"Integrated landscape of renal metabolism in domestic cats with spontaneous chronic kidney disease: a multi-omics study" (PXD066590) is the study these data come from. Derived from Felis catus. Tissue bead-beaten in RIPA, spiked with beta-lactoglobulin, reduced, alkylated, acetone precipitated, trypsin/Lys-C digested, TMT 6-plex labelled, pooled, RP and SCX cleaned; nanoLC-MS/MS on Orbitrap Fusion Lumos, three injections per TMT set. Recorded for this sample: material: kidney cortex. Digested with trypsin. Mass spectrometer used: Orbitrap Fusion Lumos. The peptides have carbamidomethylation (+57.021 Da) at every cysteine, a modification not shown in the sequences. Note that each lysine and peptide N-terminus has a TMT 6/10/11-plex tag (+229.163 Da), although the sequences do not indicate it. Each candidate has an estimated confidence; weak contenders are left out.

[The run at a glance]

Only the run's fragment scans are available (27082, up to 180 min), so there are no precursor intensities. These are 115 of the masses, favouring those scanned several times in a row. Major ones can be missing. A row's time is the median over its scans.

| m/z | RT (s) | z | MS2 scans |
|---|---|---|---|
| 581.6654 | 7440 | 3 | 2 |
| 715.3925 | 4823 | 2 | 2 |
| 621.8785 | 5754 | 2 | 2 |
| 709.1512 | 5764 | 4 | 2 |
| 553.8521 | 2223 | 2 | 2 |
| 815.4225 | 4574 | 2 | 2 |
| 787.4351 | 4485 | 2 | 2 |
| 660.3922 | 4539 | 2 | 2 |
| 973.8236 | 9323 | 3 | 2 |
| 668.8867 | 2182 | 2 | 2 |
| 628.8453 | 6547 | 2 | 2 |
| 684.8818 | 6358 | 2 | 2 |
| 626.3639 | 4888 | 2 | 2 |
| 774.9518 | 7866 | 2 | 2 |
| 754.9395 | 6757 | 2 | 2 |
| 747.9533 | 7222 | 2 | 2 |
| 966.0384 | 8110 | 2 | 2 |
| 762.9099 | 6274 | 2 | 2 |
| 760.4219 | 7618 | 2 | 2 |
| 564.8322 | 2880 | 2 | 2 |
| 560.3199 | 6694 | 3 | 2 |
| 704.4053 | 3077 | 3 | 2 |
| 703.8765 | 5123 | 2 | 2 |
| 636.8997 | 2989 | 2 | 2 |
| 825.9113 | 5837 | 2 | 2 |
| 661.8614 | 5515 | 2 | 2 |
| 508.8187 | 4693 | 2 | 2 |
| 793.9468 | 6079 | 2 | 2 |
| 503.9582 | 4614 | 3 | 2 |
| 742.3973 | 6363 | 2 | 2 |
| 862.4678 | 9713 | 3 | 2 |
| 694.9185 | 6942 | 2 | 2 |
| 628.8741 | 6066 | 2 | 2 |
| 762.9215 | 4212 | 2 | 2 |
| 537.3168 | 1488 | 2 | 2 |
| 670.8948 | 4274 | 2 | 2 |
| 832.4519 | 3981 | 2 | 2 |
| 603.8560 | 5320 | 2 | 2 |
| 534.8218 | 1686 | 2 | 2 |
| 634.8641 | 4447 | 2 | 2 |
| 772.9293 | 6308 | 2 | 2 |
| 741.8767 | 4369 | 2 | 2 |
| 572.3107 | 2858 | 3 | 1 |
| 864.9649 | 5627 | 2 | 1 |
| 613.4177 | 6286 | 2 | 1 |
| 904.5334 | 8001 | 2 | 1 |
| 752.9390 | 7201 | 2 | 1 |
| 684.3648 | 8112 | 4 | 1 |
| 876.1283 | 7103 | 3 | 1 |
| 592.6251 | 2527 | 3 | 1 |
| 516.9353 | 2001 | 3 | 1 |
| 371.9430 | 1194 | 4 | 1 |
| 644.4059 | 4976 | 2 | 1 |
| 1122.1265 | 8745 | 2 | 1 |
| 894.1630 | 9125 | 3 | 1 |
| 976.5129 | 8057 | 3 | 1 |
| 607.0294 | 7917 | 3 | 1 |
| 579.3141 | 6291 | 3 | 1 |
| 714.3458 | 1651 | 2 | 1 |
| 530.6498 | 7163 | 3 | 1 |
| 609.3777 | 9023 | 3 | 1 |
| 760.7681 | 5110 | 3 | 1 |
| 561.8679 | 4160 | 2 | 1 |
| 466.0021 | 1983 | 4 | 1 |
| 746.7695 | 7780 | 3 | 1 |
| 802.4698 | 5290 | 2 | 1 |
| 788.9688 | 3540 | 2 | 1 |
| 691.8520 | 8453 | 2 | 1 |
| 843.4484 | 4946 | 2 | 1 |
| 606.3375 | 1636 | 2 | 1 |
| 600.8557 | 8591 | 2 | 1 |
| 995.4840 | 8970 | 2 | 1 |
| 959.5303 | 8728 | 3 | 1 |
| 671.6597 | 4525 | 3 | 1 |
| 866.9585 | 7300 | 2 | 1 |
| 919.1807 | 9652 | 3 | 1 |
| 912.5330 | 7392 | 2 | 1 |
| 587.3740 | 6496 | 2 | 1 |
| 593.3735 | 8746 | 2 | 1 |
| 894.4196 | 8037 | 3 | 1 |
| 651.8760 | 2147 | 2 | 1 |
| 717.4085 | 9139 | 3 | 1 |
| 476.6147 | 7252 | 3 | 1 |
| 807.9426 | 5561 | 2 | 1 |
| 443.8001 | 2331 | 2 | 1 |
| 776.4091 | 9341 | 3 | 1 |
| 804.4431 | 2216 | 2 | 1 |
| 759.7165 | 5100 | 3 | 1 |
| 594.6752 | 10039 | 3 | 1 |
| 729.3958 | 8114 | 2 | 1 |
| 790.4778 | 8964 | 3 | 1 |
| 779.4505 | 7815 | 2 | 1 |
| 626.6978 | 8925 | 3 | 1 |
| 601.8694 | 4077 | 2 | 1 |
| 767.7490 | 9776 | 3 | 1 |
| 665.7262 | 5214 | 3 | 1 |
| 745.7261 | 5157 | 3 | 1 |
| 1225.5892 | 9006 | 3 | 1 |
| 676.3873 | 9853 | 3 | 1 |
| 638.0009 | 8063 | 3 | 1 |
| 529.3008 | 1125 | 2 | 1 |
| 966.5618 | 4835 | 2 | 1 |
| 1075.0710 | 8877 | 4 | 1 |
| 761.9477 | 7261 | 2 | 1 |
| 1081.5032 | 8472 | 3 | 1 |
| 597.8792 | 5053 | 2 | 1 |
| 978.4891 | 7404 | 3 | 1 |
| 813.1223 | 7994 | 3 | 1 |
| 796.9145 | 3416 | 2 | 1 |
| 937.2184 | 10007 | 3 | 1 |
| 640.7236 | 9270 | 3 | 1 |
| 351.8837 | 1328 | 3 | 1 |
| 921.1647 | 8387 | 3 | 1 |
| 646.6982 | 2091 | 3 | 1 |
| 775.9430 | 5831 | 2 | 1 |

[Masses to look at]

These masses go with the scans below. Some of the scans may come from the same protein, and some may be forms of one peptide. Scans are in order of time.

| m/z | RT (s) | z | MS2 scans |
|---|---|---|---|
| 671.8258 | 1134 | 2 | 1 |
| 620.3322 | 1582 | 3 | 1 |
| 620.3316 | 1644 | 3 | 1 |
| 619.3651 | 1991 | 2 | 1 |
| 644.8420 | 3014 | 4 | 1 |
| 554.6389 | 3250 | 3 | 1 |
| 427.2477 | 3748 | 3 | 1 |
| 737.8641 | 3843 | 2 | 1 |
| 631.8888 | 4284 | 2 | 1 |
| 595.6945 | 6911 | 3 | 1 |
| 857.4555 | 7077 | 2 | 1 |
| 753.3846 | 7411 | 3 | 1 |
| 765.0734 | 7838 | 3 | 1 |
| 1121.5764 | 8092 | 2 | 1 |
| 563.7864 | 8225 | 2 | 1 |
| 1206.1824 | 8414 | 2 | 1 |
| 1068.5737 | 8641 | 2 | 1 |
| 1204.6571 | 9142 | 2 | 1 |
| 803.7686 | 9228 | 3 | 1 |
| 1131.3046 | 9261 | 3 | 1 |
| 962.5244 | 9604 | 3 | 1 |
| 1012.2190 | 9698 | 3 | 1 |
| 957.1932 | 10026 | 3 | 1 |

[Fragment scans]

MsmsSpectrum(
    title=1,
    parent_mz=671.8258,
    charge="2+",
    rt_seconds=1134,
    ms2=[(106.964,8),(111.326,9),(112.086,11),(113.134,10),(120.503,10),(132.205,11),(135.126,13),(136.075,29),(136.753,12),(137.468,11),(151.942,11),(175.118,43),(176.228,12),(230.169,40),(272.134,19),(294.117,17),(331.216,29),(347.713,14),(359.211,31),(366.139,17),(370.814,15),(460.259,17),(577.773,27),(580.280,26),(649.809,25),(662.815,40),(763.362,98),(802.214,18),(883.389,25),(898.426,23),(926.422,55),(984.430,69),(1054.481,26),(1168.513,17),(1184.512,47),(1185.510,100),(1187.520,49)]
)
Hits: {"ETSSEYQNR": 0.99}
Annotated peaks:
ion	m/z
Imm-R-NH3	112.086
Imm-Y	136.075
y1	175.118
cleaved tag	230.169
y2-NH3	272.134
a1	331.216
b1	359.211
b2	460.259
y4	580.280
precursor-H2O++	662.815
b5	763.362
y7	883.389
a6	898.426
b6	926.422
y8	984.430
b7	1054.481
b8	1168.513

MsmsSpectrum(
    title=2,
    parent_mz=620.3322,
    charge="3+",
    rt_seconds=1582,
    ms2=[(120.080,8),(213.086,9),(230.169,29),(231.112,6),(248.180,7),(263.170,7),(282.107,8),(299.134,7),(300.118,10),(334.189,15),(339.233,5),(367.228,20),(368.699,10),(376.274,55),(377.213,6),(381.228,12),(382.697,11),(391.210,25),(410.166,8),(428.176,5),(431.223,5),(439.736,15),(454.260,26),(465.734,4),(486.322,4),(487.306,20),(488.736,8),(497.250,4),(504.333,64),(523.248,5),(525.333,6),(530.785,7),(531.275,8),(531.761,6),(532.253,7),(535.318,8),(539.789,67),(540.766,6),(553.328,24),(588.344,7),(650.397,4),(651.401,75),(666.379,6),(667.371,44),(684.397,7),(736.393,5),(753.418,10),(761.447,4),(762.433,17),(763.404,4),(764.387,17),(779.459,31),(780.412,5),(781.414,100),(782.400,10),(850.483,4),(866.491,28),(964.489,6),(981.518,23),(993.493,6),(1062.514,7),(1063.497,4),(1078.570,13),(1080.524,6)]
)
Hits: {"HSVNNPN(+0.98)SQFQK": 0.99}
Annotated peaks:
ion	m/z
Imm-F	120.080
int PN(+0.98)	213.086
cleaved tag	230.169
int PN(+0.98)S-H2O	282.107
int PN(+0.98)S	300.118
b4++	334.189
a1	339.233
b1	367.228
y1	376.274
b5-NH3++	382.697
b5++	391.210
int PN(+0.98)SQ	428.176
b6-NH3++	431.223
b6++	439.736
b2	454.260
y2-H2O	486.322
y2-NH3	487.306
b7-NH3++	488.736
b7++	497.250
y2	504.333
a3	525.333
y7-H2O++	530.785
y7-NH3++	531.275
b8-H2O++	531.761
b8-NH3++	532.253
b3-H2O	535.318
y7++	539.789
b8++	540.766
b3	553.328
y3	651.401
b4	667.371
a5	753.418
y4-H2O	761.447
y4-NH3	762.433
b5-H2O	763.404
b5-NH3	764.387
y4	779.459
b5	781.414
y5	866.491
y6-NH3	964.489
y6	981.518
b7	993.493
b8-H2O	1062.514
b8-NH3	1063.497
y7	1078.570
b8	1080.524

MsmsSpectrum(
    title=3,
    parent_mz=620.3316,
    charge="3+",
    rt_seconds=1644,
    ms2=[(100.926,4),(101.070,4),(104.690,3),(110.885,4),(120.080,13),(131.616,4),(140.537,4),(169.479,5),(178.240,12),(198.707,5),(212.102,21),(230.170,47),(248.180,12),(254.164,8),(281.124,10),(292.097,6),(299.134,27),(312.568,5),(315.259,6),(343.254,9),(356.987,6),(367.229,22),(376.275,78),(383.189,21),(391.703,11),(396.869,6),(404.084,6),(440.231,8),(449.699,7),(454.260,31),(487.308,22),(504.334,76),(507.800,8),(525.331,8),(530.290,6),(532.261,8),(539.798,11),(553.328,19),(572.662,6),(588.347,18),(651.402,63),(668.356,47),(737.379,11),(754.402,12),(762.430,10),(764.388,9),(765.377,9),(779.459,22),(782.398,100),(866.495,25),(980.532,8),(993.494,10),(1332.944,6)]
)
Same precursor as scan 2. A modification may sit on another residue here, which would move the fragments between the two sites. Recurring here: scan 2's b2, b3, b7, y1, y2, y3, y4 and y5.
Hits: {"HSVN(+0.98)NPNSQFQK": 0.98}
Annotated peaks:
ion	m/z
Imm-Q	101.070
Imm-F	120.080
int NP	212.102
cleaved tag	230.170
int PNS-H2O	281.124
int PNS	299.134
b1	367.229
y1	376.275
b5-NH3++	383.189
b5++	391.703
b6++	440.231
b2	454.260
y2-NH3	487.308
y2	504.334
a3	525.331
y7-H2O++	530.290
b3	553.328
y3	651.402
b4	668.356
a5	754.402
y4-NH3	762.430
b5-H2O	764.388
b5-NH3	765.377
y4	779.459
b5	782.398
y5	866.495
y6	980.532
b7	993.494

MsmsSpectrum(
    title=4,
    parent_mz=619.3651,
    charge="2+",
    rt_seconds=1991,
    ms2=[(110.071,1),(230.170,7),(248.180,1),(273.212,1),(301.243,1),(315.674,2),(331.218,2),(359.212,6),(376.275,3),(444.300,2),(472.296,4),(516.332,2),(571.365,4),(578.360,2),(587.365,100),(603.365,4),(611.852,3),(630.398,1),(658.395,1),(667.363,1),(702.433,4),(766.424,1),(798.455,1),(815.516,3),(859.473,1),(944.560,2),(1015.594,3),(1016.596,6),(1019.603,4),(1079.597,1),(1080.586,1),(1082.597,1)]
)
Hits: {"EIVSGM(+15.99)K": 0.90}
Annotated peaks:
ion	m/z
cleaved tag	230.170
a1	331.218
b1	359.212
y1	376.275
a2	444.300
b2	472.296
y3-CH4SO	516.332
b3	571.365
precursor-CH4SO++	587.365
y4-CH4SO	603.365
a4	630.398
b4	658.395
y4	667.363
y5-CH4SO	702.433
y5	766.424
b6-CH4SO	798.455
y6-CH4SO	815.516

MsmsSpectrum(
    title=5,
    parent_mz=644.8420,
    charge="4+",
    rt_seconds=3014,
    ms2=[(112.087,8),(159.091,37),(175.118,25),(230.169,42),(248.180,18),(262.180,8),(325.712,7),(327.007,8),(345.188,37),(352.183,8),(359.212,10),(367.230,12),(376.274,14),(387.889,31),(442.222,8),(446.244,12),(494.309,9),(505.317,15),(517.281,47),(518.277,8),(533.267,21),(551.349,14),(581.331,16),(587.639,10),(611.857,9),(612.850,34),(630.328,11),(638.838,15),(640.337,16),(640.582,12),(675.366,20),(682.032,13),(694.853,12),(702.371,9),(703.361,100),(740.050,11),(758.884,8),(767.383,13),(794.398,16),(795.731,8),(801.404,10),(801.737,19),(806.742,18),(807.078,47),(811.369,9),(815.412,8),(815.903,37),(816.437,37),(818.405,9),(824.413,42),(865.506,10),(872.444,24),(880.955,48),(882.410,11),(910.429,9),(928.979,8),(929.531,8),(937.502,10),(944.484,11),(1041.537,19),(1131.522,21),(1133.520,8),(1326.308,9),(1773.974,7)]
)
Hits: {"ESAWILNQEDKDRPSSSR": 0.99}
Annotated peaks:
ion	m/z
Imm-R-NH3	112.087
Imm-W	159.091
y1	175.118
cleaved tag	230.169
y6++	345.188
b1	359.212
y8+++	387.889
b2	446.244
b3	517.281
y5	533.267
y8++	581.331
y13+++	587.639
y9-NH3++	630.328
y9++	638.838
precursor-H2O++++	640.337
precursor-NH3++++	640.582
a4	675.366
b13+++	682.032
y10-NH3++	694.853
b4	703.361
y17+++	740.050
y11-NH3++	758.884
y12-H2O++	815.412
y12-NH3++	815.903
b5	816.437
y12++	824.413
y13-NH3++	872.444
y13++	880.955
y14-NH3++	928.979
b6	929.531
y14++	937.502

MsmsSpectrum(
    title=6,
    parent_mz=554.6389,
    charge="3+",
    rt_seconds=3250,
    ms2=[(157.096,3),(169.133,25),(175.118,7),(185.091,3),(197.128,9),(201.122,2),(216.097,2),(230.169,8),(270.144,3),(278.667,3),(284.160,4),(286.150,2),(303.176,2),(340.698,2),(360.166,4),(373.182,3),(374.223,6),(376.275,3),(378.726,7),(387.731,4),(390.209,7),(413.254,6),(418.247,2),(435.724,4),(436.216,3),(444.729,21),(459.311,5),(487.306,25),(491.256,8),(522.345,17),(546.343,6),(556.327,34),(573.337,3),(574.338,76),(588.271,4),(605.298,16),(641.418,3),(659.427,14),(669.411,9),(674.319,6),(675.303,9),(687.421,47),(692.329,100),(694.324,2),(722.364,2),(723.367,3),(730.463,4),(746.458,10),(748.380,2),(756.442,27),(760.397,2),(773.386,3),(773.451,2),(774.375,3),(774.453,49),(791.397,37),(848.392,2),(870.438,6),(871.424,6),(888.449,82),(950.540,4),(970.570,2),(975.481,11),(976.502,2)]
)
Hits: {"GSLSLSPVSNTSQR": 0.99}
Annotated peaks:
ion	m/z
int SP-CO	157.096
int PV-CO	169.133
y1	175.118
int SP	185.091
int PV	197.128
int SL	201.122
int NT	216.097
cleaved tag	230.169
int SPV	284.160
y2-NH3	286.150
y2	303.176
y3-NH3	373.182
b2	374.223
y3	390.209
y8-H2O++	435.724
y8-NH3++	436.216
y8++	444.729
a3	459.311
b3	487.306
y4	491.256
a4	546.343
b4-H2O	556.327
b4	574.338
y5-NH3	588.271
y5	605.298
a5	659.427
b5-H2O	669.411
y6-H2O	674.319
y6-NH3	675.303
b5	687.421
y6	692.329
a6	746.458
b6-H2O	756.442
y7-H2O	773.386
y7-NH3	774.375
b6	774.453
y7	791.397
y8-H2O	870.438
y8-NH3	871.424
y8	888.449
b8	970.570
y9	975.481

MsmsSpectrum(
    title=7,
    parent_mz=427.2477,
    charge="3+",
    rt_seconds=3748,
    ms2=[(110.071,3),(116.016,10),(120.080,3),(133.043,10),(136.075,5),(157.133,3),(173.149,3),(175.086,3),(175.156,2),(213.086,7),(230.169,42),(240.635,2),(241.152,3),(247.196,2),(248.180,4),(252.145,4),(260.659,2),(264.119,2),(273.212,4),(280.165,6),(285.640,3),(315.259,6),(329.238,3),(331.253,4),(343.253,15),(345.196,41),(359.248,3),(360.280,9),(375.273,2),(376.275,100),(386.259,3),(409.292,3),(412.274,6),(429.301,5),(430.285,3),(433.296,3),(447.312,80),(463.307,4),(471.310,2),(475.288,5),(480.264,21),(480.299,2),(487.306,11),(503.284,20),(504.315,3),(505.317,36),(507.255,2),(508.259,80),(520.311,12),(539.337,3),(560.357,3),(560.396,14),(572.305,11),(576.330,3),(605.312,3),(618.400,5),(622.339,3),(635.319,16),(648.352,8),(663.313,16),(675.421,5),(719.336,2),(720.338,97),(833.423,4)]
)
Hits: {"DYPDLAK": 0.99}
Annotated peaks:
ion	m/z
Imm-Y	136.075
int PD	213.086
cleaved tag	230.169
b1	345.196
y1-NH3	359.248
y1	376.275
y2-H2O	429.301
y2-NH3	430.285
y2	447.312
a2	480.264
b2	508.259
y3	560.396
b3	605.312
y4	675.421
b4	720.338
b5	833.423

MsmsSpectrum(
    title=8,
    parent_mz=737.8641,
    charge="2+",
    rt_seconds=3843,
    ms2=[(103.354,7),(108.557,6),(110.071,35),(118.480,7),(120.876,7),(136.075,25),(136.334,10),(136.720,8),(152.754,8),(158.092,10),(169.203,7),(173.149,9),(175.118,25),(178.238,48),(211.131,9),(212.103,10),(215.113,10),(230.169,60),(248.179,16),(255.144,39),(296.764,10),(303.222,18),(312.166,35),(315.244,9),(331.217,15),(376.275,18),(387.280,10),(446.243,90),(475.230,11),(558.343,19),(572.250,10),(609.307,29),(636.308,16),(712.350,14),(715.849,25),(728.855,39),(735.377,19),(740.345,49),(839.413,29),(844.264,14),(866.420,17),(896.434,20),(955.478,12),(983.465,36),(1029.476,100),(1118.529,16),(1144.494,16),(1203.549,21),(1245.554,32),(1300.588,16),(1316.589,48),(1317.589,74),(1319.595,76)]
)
Hits: {"TDYMVGSYGPR": 0.99}
Annotated peaks:
ion	m/z
Imm-Y	136.075
y1-NH3	158.092
y1	175.118
cleaved tag	230.169
y2-NH3	255.144
a1	303.222
y3-NH3	312.166
b1	331.217
b2	446.243
y4-NH3	475.230
b3	609.307
y6	636.308
a4	712.350
precursor-H2O++	728.855
y7	735.377
b4	740.345
b5	839.413
y8	866.420
b6	896.434
b7	983.465
y9	1029.476
y10	1144.494
b9	1203.549

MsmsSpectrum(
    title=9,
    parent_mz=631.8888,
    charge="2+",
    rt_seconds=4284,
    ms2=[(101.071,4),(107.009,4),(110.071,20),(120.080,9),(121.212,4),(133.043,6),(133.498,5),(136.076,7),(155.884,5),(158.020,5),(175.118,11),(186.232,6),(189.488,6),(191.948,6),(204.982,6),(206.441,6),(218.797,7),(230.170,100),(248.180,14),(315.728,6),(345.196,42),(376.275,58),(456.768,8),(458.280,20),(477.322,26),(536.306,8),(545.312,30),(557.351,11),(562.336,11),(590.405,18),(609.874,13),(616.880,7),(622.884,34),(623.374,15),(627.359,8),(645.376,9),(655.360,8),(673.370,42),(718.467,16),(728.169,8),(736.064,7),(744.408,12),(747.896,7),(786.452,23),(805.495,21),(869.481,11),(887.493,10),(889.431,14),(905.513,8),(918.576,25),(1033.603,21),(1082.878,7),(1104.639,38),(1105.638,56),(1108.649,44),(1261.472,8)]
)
Hits: {"DLSQLTK": 0.98}
Annotated peaks:
ion	m/z
Imm-Q	101.071
cleaved tag	230.170
b1	345.196
y1	376.275
b2	458.280
y2	477.322
b3	545.312
y3	590.405
precursor-H2O++	622.884
precursor-NH3++	623.374
a4	645.376
b4-H2O	655.360
b4	673.370
y4	718.467
b5	786.452
y5	805.495
b6	887.493
y6	918.576

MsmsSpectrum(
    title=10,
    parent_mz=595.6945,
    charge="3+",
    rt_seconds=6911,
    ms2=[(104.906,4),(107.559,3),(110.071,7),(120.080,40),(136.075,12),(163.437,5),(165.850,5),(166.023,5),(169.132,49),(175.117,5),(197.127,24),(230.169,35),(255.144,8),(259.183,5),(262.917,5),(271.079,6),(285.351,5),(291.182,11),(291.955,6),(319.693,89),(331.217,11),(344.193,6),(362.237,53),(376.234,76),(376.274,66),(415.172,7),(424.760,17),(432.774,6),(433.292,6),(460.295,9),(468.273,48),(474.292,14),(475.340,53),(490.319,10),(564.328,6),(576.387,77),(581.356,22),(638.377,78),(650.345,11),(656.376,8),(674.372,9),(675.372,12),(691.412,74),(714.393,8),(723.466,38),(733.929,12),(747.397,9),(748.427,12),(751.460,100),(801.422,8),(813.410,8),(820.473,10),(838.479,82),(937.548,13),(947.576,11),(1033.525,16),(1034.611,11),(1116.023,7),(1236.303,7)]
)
Hits: {"THLGLPVFN(+0.98)TVK": 0.99}
Annotated peaks:
ion	m/z
Imm-H	110.071
Imm-F	120.080
int PV-CO	169.132
int PV	197.127
cleaved tag	230.169
b3++	291.182
b4++	319.693
b1	331.217
int PVF	344.193
b5++	376.234
y1	376.274
b6++	424.760
b2	468.273
b7++	474.292
y2	475.340
y3	576.387
b3	581.356
b4	638.377
y4	691.412
a5	723.466
b5	751.460
y5-H2O	820.473
y5	838.479
y6	937.548
b7	947.576

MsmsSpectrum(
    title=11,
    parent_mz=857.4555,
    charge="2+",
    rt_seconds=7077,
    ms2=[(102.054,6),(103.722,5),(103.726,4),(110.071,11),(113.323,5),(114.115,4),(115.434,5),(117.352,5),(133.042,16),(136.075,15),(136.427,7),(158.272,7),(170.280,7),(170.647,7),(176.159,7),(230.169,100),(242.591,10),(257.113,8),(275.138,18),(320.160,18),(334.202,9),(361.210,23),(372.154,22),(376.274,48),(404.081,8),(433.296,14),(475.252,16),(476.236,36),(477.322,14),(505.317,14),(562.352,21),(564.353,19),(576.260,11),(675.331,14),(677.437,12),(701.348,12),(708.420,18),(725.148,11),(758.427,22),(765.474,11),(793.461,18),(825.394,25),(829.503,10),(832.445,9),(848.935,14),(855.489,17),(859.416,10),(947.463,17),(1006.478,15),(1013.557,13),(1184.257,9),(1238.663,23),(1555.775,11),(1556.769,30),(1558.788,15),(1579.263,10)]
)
Hits: {"MN(+0.98)PQSAFFQGK": 0.99}
Annotated peaks:
ion	m/z
cleaved tag	230.169
b1	361.210
y1	376.274
y2	433.296
b2	476.236
b4	701.348
y4	708.420
precursor-NH3++	848.935
y5	855.489
b6	859.416
b7	1006.478
y7	1013.557
y9	1238.663

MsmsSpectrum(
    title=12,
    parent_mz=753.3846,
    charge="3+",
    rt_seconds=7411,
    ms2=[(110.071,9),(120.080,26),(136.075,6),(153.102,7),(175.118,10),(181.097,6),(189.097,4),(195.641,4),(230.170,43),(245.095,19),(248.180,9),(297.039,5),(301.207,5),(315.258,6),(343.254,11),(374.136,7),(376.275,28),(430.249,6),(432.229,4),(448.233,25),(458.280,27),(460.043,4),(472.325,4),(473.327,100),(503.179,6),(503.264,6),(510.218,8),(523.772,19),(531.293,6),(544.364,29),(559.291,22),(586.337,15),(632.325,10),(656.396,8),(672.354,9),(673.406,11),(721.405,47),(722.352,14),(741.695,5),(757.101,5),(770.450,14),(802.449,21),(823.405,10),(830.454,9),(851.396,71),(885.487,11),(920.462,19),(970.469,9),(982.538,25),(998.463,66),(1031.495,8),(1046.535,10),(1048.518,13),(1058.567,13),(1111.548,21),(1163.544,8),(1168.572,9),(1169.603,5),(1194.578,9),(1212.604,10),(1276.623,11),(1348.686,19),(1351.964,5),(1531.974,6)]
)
Hits: {"AEEYEFLTPM(+15.99)EEAPK": 0.99}
Annotated peaks:
ion	m/z
Imm-F	120.080
Imm-Y	136.075
cleaved tag	230.170
int PM(+15.99)	245.095
b1	301.207
int PM(+15.99)E	374.136
y1	376.275
b2	430.249
y2	473.327
int PM(+15.99)EE	503.179
y7++	523.772
a3	531.293
y3	544.364
b3	559.291
y4	673.406
b4	722.352
y5	802.449
a5	823.405
b5	851.396
y6-CH4SO	885.487
y14-H2O++	970.469
y7-CH4SO	982.538
b6	998.463
y7	1046.535
b7	1111.548
b8-H2O	1194.578
b8	1212.604

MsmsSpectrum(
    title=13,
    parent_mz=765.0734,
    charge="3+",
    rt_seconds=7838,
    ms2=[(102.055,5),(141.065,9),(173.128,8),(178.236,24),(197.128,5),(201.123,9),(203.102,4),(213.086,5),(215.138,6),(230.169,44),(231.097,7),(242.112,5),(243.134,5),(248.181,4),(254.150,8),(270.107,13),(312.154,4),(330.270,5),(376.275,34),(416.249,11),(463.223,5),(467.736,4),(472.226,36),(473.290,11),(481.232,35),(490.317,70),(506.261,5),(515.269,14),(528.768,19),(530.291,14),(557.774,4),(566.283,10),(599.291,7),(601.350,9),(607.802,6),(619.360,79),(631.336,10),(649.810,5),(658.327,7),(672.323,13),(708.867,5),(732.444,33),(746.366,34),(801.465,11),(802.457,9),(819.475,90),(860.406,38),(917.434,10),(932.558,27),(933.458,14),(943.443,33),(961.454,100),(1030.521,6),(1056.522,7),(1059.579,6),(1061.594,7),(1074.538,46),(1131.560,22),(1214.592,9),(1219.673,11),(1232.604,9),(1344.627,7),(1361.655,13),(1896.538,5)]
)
Hits: {"WNTDNTLGTEISLENK": 0.99}
Annotated peaks:
ion	m/z
Imm-E	102.055
int IS-CO	173.128
int TL-H2O	197.128
int IS	201.123
int TE-CO	203.102
int TE-H2O	213.086
int TL	215.138
cleaved tag	230.169
int TE	231.097
int EI	243.134
y1	376.275
b1	416.249
y2-NH3	473.290
y2	490.317
b2	530.291
y3-H2O	601.350
y3	619.360
b3	631.336
y4	732.444
b4	746.366
y5-H2O	801.465
y5	819.475
b5	860.406
y6	932.558
a6	933.458
b6-H2O	943.443
b6	961.454
b7-H2O	1056.522
y7	1061.594
b7	1074.538
b8	1131.560
b9-H2O	1214.592
y9	1219.673
b9	1232.604
b10-NH3	1344.627
b10	1361.655

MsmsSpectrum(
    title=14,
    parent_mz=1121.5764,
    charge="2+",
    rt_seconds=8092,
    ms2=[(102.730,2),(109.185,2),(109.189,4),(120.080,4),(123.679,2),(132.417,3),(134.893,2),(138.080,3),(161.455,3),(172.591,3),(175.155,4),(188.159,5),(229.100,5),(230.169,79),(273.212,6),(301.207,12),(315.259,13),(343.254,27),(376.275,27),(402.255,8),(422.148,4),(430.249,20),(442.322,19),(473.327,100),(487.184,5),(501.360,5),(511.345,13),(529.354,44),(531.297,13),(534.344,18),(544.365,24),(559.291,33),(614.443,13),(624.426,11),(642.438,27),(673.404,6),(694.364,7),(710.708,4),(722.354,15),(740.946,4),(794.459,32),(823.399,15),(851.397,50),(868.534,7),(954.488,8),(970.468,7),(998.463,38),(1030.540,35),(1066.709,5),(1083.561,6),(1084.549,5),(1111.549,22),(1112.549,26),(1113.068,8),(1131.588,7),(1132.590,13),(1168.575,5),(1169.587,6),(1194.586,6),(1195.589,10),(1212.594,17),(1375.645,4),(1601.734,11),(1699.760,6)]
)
Against scan 12, this peptide measures about 15.99 Da lighter. Recurring here: scan 12's b5, b6, b7, b8, y1, y2, y3 and y4. Moved by the same mass: that scan's y7 to 1030.540.
Hits: {"AEEYEFLTPMEEAPK": 0.99}
Annotated peaks:
ion	m/z
Imm-F	120.080
int PM	229.100
cleaved tag	230.169
a1	273.212
b1	301.207
y1	376.275
a2	402.255
b2	430.249
y2	473.327
int PMEE	487.184
a3	531.297
y3	544.365
b3	559.291
y4	673.404
a4	694.364
b4	722.354
a5	823.399
b5	851.397
a6	970.468
b6	998.463
y7	1030.540
b7	1111.549
b7 isotope	1112.549
y8	1131.588
b8-H2O	1194.586
b8	1212.594

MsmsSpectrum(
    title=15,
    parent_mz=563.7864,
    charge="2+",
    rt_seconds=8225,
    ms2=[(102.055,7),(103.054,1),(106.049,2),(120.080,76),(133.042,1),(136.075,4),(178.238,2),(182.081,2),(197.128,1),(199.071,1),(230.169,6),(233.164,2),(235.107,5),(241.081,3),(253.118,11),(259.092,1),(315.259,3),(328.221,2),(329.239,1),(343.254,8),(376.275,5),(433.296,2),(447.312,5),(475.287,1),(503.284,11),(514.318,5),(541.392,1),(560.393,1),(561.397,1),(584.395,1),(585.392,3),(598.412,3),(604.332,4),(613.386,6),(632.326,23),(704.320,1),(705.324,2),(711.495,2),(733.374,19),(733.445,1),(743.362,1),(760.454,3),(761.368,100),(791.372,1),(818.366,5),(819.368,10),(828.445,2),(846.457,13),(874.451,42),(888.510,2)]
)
Hits: {"ICEELFS": 0.99}
Annotated peaks:
ion	m/z
Imm-E	102.055
y1	106.049
Imm-F	120.080
Imm-C(cam)	133.042
cleaved tag	230.169
y2-H2O	235.107
int EE-H2O	241.081
y2	253.118
int EE	259.092
a1	315.259
b1	343.254
a2	475.287
b2	503.284
a3	604.332
b3	632.326
a4	733.374
b4-H2O	743.362
b4	761.368
a5	846.457
b5	874.451

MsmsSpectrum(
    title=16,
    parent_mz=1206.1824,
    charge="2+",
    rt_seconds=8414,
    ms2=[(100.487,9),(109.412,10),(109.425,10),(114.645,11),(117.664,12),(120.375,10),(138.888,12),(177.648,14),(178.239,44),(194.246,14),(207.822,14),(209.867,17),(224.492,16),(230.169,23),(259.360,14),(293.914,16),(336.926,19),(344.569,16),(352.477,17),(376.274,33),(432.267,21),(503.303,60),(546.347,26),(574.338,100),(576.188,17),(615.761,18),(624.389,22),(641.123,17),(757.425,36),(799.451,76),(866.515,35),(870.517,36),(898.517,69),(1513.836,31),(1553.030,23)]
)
Hits: {"TTAAPAGVPPLPQDLEFTK": 0.90}
Annotated peaks:
ion	m/z
cleaved tag	230.169
y1	376.274
b2	432.267
b3	503.303
a4	546.347
b4	574.338
y3	624.389
y11++	757.425
b7	799.451
y5	866.515
a8	870.517
b8	898.517
y11	1513.836

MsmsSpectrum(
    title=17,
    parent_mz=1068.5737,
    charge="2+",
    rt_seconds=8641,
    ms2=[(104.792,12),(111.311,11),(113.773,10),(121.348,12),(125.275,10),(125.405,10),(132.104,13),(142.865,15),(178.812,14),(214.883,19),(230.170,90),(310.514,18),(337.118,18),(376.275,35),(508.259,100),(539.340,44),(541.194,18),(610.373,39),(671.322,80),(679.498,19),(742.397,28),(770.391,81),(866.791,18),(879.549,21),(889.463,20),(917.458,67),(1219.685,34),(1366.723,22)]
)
Hits: {"YDYVFPENGLVAYK": 0.99}
Annotated peaks:
ion	m/z
cleaved tag	230.170
y1	376.275
b2	508.259
y2	539.340
y3	610.373
b3	671.322
a4	742.397
b4	770.391
y6	879.549
a5	889.463
b5	917.458
y9	1219.685

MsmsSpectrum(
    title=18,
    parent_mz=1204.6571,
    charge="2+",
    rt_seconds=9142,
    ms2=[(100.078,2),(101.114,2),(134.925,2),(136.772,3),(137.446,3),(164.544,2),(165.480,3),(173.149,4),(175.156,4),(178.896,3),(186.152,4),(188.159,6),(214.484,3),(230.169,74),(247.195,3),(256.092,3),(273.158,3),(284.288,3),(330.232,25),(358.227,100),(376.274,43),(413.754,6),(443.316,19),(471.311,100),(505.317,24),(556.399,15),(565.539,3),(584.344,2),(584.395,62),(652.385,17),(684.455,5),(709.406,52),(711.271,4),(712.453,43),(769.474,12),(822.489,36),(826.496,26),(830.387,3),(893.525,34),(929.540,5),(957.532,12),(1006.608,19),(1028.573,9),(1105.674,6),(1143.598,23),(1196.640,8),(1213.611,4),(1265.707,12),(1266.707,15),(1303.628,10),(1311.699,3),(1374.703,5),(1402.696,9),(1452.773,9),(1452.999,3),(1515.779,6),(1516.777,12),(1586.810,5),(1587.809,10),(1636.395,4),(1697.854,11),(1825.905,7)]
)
Hits: {"QLIQGGMADCVLALGFEK": 0.99}
Annotated peaks:
ion	m/z
cleaved tag	230.169
a1	330.232
b1	358.227
y1	376.274
a2	443.316
b2	471.311
y2	505.317
a3	556.399
b3	584.395
y3	652.385
a4	684.455
y4	709.406
b4	712.453
b5	769.474
y5	822.489
b6	826.496
y6	893.525
a7	929.540
b7	957.532
y7	1006.608
b8	1028.573
y8	1105.674
b9	1143.598
y9	1265.707
y9 isotope	1266.707
b10	1303.628
a11	1374.703
b11	1402.696
b12	1515.779
b13	1586.810

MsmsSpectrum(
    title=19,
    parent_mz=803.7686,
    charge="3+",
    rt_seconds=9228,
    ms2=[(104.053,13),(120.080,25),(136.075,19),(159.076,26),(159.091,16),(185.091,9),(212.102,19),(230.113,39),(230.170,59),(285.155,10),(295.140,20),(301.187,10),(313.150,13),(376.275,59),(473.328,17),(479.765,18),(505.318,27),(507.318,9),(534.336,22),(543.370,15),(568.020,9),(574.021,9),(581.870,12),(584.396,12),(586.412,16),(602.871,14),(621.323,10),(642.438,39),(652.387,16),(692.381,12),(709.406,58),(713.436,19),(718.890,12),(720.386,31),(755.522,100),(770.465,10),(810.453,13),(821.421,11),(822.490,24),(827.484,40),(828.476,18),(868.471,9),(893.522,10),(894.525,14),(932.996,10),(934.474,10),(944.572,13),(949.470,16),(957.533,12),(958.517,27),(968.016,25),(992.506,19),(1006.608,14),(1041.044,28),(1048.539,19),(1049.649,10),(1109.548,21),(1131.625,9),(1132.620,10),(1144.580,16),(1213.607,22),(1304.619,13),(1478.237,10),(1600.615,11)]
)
Against scan 18, the neutral mass is about 0.98 Da heavier. Recurring here: scan 18's b3, y1, y2, y3, y4, y5, y6 and y7. Shifted by that mass: that scan's b4 to 713.436, b5 to 770.465, b6 to 827.484, b7 to 958.517, b9 to 1144.580.
Hits: {"QLIQ(+0.98)GGMADCVLALGFEK": 0.95}
Annotated peaks:
ion	m/z
Imm-M	104.053
Imm-F	120.080
cleaved tag	230.170
y1	376.275
y2	505.318
b3	584.396
y3	652.387
y4-NH3	692.381
y4	709.406
b4	713.436
b5	770.465
b6-NH3	810.453
y5	822.490
b6	827.484
y6	893.522
b7	958.517
y7	1006.608
b9	1144.580
b10	1304.619

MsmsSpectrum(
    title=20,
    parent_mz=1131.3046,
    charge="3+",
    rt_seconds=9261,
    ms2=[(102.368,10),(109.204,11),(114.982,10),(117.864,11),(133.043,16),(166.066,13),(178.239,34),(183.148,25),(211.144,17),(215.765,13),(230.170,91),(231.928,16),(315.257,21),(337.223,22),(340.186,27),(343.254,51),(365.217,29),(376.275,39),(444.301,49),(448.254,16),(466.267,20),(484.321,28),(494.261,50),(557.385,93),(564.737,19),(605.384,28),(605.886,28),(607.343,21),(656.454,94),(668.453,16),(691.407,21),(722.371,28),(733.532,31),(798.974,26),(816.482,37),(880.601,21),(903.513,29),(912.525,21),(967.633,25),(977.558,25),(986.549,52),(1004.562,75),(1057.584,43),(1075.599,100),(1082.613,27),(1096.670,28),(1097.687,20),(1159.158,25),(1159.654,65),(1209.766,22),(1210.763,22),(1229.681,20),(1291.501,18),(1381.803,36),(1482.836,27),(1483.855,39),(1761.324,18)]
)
Hits: {"LTLVCSTAPGPLELDLTGDLESFKK": 0.99}
Annotated peaks:
ion	m/z
Imm-C(cam)	133.043
int PL-CO	183.148
int PL	211.144
cleaved tag	230.170
a1	315.257
int PLE	340.186
b1	343.254
int PGPL	365.217
y1	376.275
b2	444.301
y4++	484.321
int PGPLE	494.261
b3	557.385
y6++	605.384
y6++ isotope	605.886
int PGPLEL	607.343
b4	656.454
y8++	691.407
y2	733.532
b5	816.482
y3	880.601
b6	903.513
y12++	912.525
y4	967.633
b7-H2O	986.549
b7	1004.562
b8-H2O	1057.584
b8	1075.599
y5	1096.670
y17++	1159.158
y17++ isotope	1159.654
y6	1209.766
y6 isotope	1210.763
b10	1229.681
y8	1381.803

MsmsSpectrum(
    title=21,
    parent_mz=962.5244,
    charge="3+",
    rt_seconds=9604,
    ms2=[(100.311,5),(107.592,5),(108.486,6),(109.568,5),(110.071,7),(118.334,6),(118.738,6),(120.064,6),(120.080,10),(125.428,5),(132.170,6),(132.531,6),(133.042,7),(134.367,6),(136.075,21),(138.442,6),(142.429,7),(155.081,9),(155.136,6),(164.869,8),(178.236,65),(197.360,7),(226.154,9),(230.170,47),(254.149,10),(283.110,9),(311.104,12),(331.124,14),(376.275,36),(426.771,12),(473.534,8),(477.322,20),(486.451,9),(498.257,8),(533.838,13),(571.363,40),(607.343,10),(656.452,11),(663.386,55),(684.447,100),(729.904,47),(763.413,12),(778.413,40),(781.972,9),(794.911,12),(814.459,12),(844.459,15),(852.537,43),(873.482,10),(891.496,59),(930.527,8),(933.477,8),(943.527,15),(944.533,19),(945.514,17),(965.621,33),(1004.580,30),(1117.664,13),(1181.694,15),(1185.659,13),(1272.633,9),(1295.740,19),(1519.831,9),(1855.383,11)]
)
Hits: {"VELLPALTDNYM(+15.99)YLIIDGETK": 0.99}
Annotated peaks:
ion	m/z
Imm-Y	136.075
cleaved tag	230.170
int YM(+15.99)-CO	283.110
int YM(+15.99)	311.104
int TDN	331.124
y1	376.275
y2	477.322
int PALTD	498.257
b3	571.363
a4	656.452
y4	663.386
b4	684.447
y5	778.413
b6	852.537
y6-H2O	873.482
y6	891.496
b7	965.621
y7	1004.580
y8	1117.664
b9	1181.694
b10	1295.740

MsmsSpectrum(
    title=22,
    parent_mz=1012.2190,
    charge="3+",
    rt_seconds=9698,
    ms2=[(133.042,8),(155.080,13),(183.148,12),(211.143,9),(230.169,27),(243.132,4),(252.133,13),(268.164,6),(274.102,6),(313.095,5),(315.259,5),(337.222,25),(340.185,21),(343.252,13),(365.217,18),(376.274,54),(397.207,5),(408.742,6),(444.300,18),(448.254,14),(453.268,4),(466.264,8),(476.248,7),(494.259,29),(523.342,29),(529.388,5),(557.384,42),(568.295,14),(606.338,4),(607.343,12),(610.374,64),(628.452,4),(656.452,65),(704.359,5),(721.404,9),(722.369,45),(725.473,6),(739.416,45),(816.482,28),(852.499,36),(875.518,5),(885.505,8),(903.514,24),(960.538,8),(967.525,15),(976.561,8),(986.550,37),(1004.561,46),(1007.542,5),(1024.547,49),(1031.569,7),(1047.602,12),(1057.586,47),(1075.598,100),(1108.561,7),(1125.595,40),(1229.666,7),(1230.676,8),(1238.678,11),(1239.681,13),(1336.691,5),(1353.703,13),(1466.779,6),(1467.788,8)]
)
Against scan 20, this peptide measures about 357.26 Da lighter. The peaks in common include that scan's b3, b4, b5, b6, b7, b8, b10 and y1. Shifted by that mass: scan 20's y3 to 523.342 (y2 here), y4 to 610.374 (y3 here), y5 to 739.416 (y4 here), y6 to 852.499 (y5 here), y8 to 1024.547 (y7 here).
Hits: {"LTLVCSTAPGPLELDLTGDLESFK": 0.99}
Annotated peaks:
ion	m/z
Imm-C(cam)	133.042
int PG	155.080
int PL-CO	183.148
int PL	211.143
cleaved tag	230.169
int LE	243.132
int PGP	252.133
int GPL	268.164
int TGD	274.102
a1	315.259
int PLE	340.185
b1	343.252
int PGPL	365.217
y1	376.274
int GPLE	397.207
b2	444.300
int PLEL	453.268
int PGPLE	494.259
y2	523.342
a3	529.388
b3	557.384
int PLELD	568.295
int PGPLEL	607.343
y3	610.374
b4	656.452
y4-H2O	721.404
y4	739.416
b5	816.482
y5	852.499
a6	875.518
b6-H2O	885.505
b6	903.514
y6	967.525
a7	976.561
b7-H2O	986.550
b7	1004.561
y7	1024.547
a8	1047.602
b8-H2O	1057.586
b8	1075.598
y8-NH3	1108.561
y8	1125.595
b10	1229.666
b10 isotope	1230.676
y9	1238.678
y9 isotope	1239.681
y10	1353.703
y11	1466.779
y11 isotope	1467.788

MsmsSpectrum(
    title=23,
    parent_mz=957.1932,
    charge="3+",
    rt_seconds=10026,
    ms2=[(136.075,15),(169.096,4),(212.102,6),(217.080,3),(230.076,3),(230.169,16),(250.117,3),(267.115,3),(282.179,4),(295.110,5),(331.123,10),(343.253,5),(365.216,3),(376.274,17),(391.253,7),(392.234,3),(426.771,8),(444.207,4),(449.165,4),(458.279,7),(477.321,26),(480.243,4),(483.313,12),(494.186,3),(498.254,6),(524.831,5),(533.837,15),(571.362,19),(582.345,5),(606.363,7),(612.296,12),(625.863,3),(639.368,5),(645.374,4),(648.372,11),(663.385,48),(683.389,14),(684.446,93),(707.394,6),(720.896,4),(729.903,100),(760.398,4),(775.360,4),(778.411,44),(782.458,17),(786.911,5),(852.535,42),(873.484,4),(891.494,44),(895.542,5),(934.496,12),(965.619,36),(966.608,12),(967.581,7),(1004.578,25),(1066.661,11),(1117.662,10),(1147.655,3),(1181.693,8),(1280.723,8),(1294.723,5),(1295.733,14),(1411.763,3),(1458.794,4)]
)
Compared with scan 21, this peptide measures about 15.99 Da lighter. Shared peaks include scan 21's b10, y1, y2, y4, y5, y6, y7 and y8.
Hits: {"VELLPALTDNYMYLIIDGETK": 0.99}
Annotated peaks:
ion	m/z
Imm-Y	136.075
int PA	169.096
int TD	217.080
int DN	230.076
cleaved tag	230.169
int YM-CO	267.115
int LPA	282.179
int YM	295.110
int TDN	331.123
y1	376.274
int LTDN	444.207
b2	458.279
y2	477.321
int TDNY	494.186
int PALTD	498.254
b3	571.362
y3	606.363
int PALTDN	612.296
y4-H2O	645.374
y4	663.385
b4	684.446
y5-H2O	760.398
y5	778.411
b6	852.535
y6-H2O	873.484
y6	891.494
b7	965.619
y7	1004.578
b8	1066.661
y8	1117.662
b9	1181.693
y9	1280.723
b10	1295.733
y10	1411.763
b11	1458.794

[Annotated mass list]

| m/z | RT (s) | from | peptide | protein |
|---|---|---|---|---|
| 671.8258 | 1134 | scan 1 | ETSSEYQNR | HNMT |
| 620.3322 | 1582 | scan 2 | HSVNNPN(+0.98)SQFQK | SCP2 |
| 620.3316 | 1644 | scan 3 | HSVN(+0.98)NPNSQFQK | SCP2 |
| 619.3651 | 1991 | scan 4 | EIVSGM(+15.99)K | ARHGDIA |
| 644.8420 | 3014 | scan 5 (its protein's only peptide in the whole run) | ESAWILNQEDKDRPSSSR | MTPAP (rests on one peptide) |
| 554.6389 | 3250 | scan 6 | GSLSLSPVSNTSQR | SCP2 |
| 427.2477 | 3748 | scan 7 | DYPDLAK | SCP2 |
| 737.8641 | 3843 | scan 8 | TDYMVGSYGPR | ARHGDIA |
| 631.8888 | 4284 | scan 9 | DLSQLTK | PYGL |
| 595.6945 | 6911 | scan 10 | THLGLPVFN(+0.98)TVK | SUCLG1 |
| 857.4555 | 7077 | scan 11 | MN(+0.98)PQSAFFQGK | SCP2 |
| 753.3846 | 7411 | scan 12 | AEEYEFLTPM(+15.99)EEAPK | ARHGDIA |
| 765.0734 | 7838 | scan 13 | WNTDNTLGTEISLENK | VDAC3 |
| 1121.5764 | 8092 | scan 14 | AEEYEFLTPMEEAPK | ARHGDIA |
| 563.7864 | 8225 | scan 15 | ICEELFS | PMM2 |
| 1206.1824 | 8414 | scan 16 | TTAAPAGVPPLPQDLEFTK | UQCRC2 |
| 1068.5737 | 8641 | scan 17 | YDYVFPENGLVAYK | PMM2 |
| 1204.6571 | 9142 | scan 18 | QLIQGGMADCVLALGFEK | SCP2 |
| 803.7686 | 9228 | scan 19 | QLIQ(+0.98)GGMADCVLALGFEK | SCP2 |
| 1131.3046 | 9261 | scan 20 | LTLVCSTAPGPLELDLTGDLESFKK | ARHGDIA |
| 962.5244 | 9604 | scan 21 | VELLPALTDNYM(+15.99)YLIIDGETK | IGFALS |
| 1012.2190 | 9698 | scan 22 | LTLVCSTAPGPLELDLTGDLESFK | ARHGDIA |
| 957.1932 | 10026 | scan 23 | VELLPALTDNYMYLIIDGETK | IGFALS |

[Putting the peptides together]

- Scans 2, 3, 6, 7, 11, 18 and 19: 5 peptides of Sterol carrier protein 2 (SCP2, A0ABI7ZBT2). These scans cover residues 48-54, 120-137, 141-154, 209-220 and 527-537 of its 562 residues.
- Scans 4, 8, 12, 14, 20 and 22: 5 peptides of Rho GDP-dissociation inhibitor 1 (ARHGDIA, A0ABI7YR66). These scans cover residues 131-155, 177-183 and 198-223 of its 260 residues.
- Scans 15 and 17: 2 peptides of Phosphomannomutase (PMM2, A0ABI7WP65). These scans cover residues 64-77 and 240-246 of its 246 residues.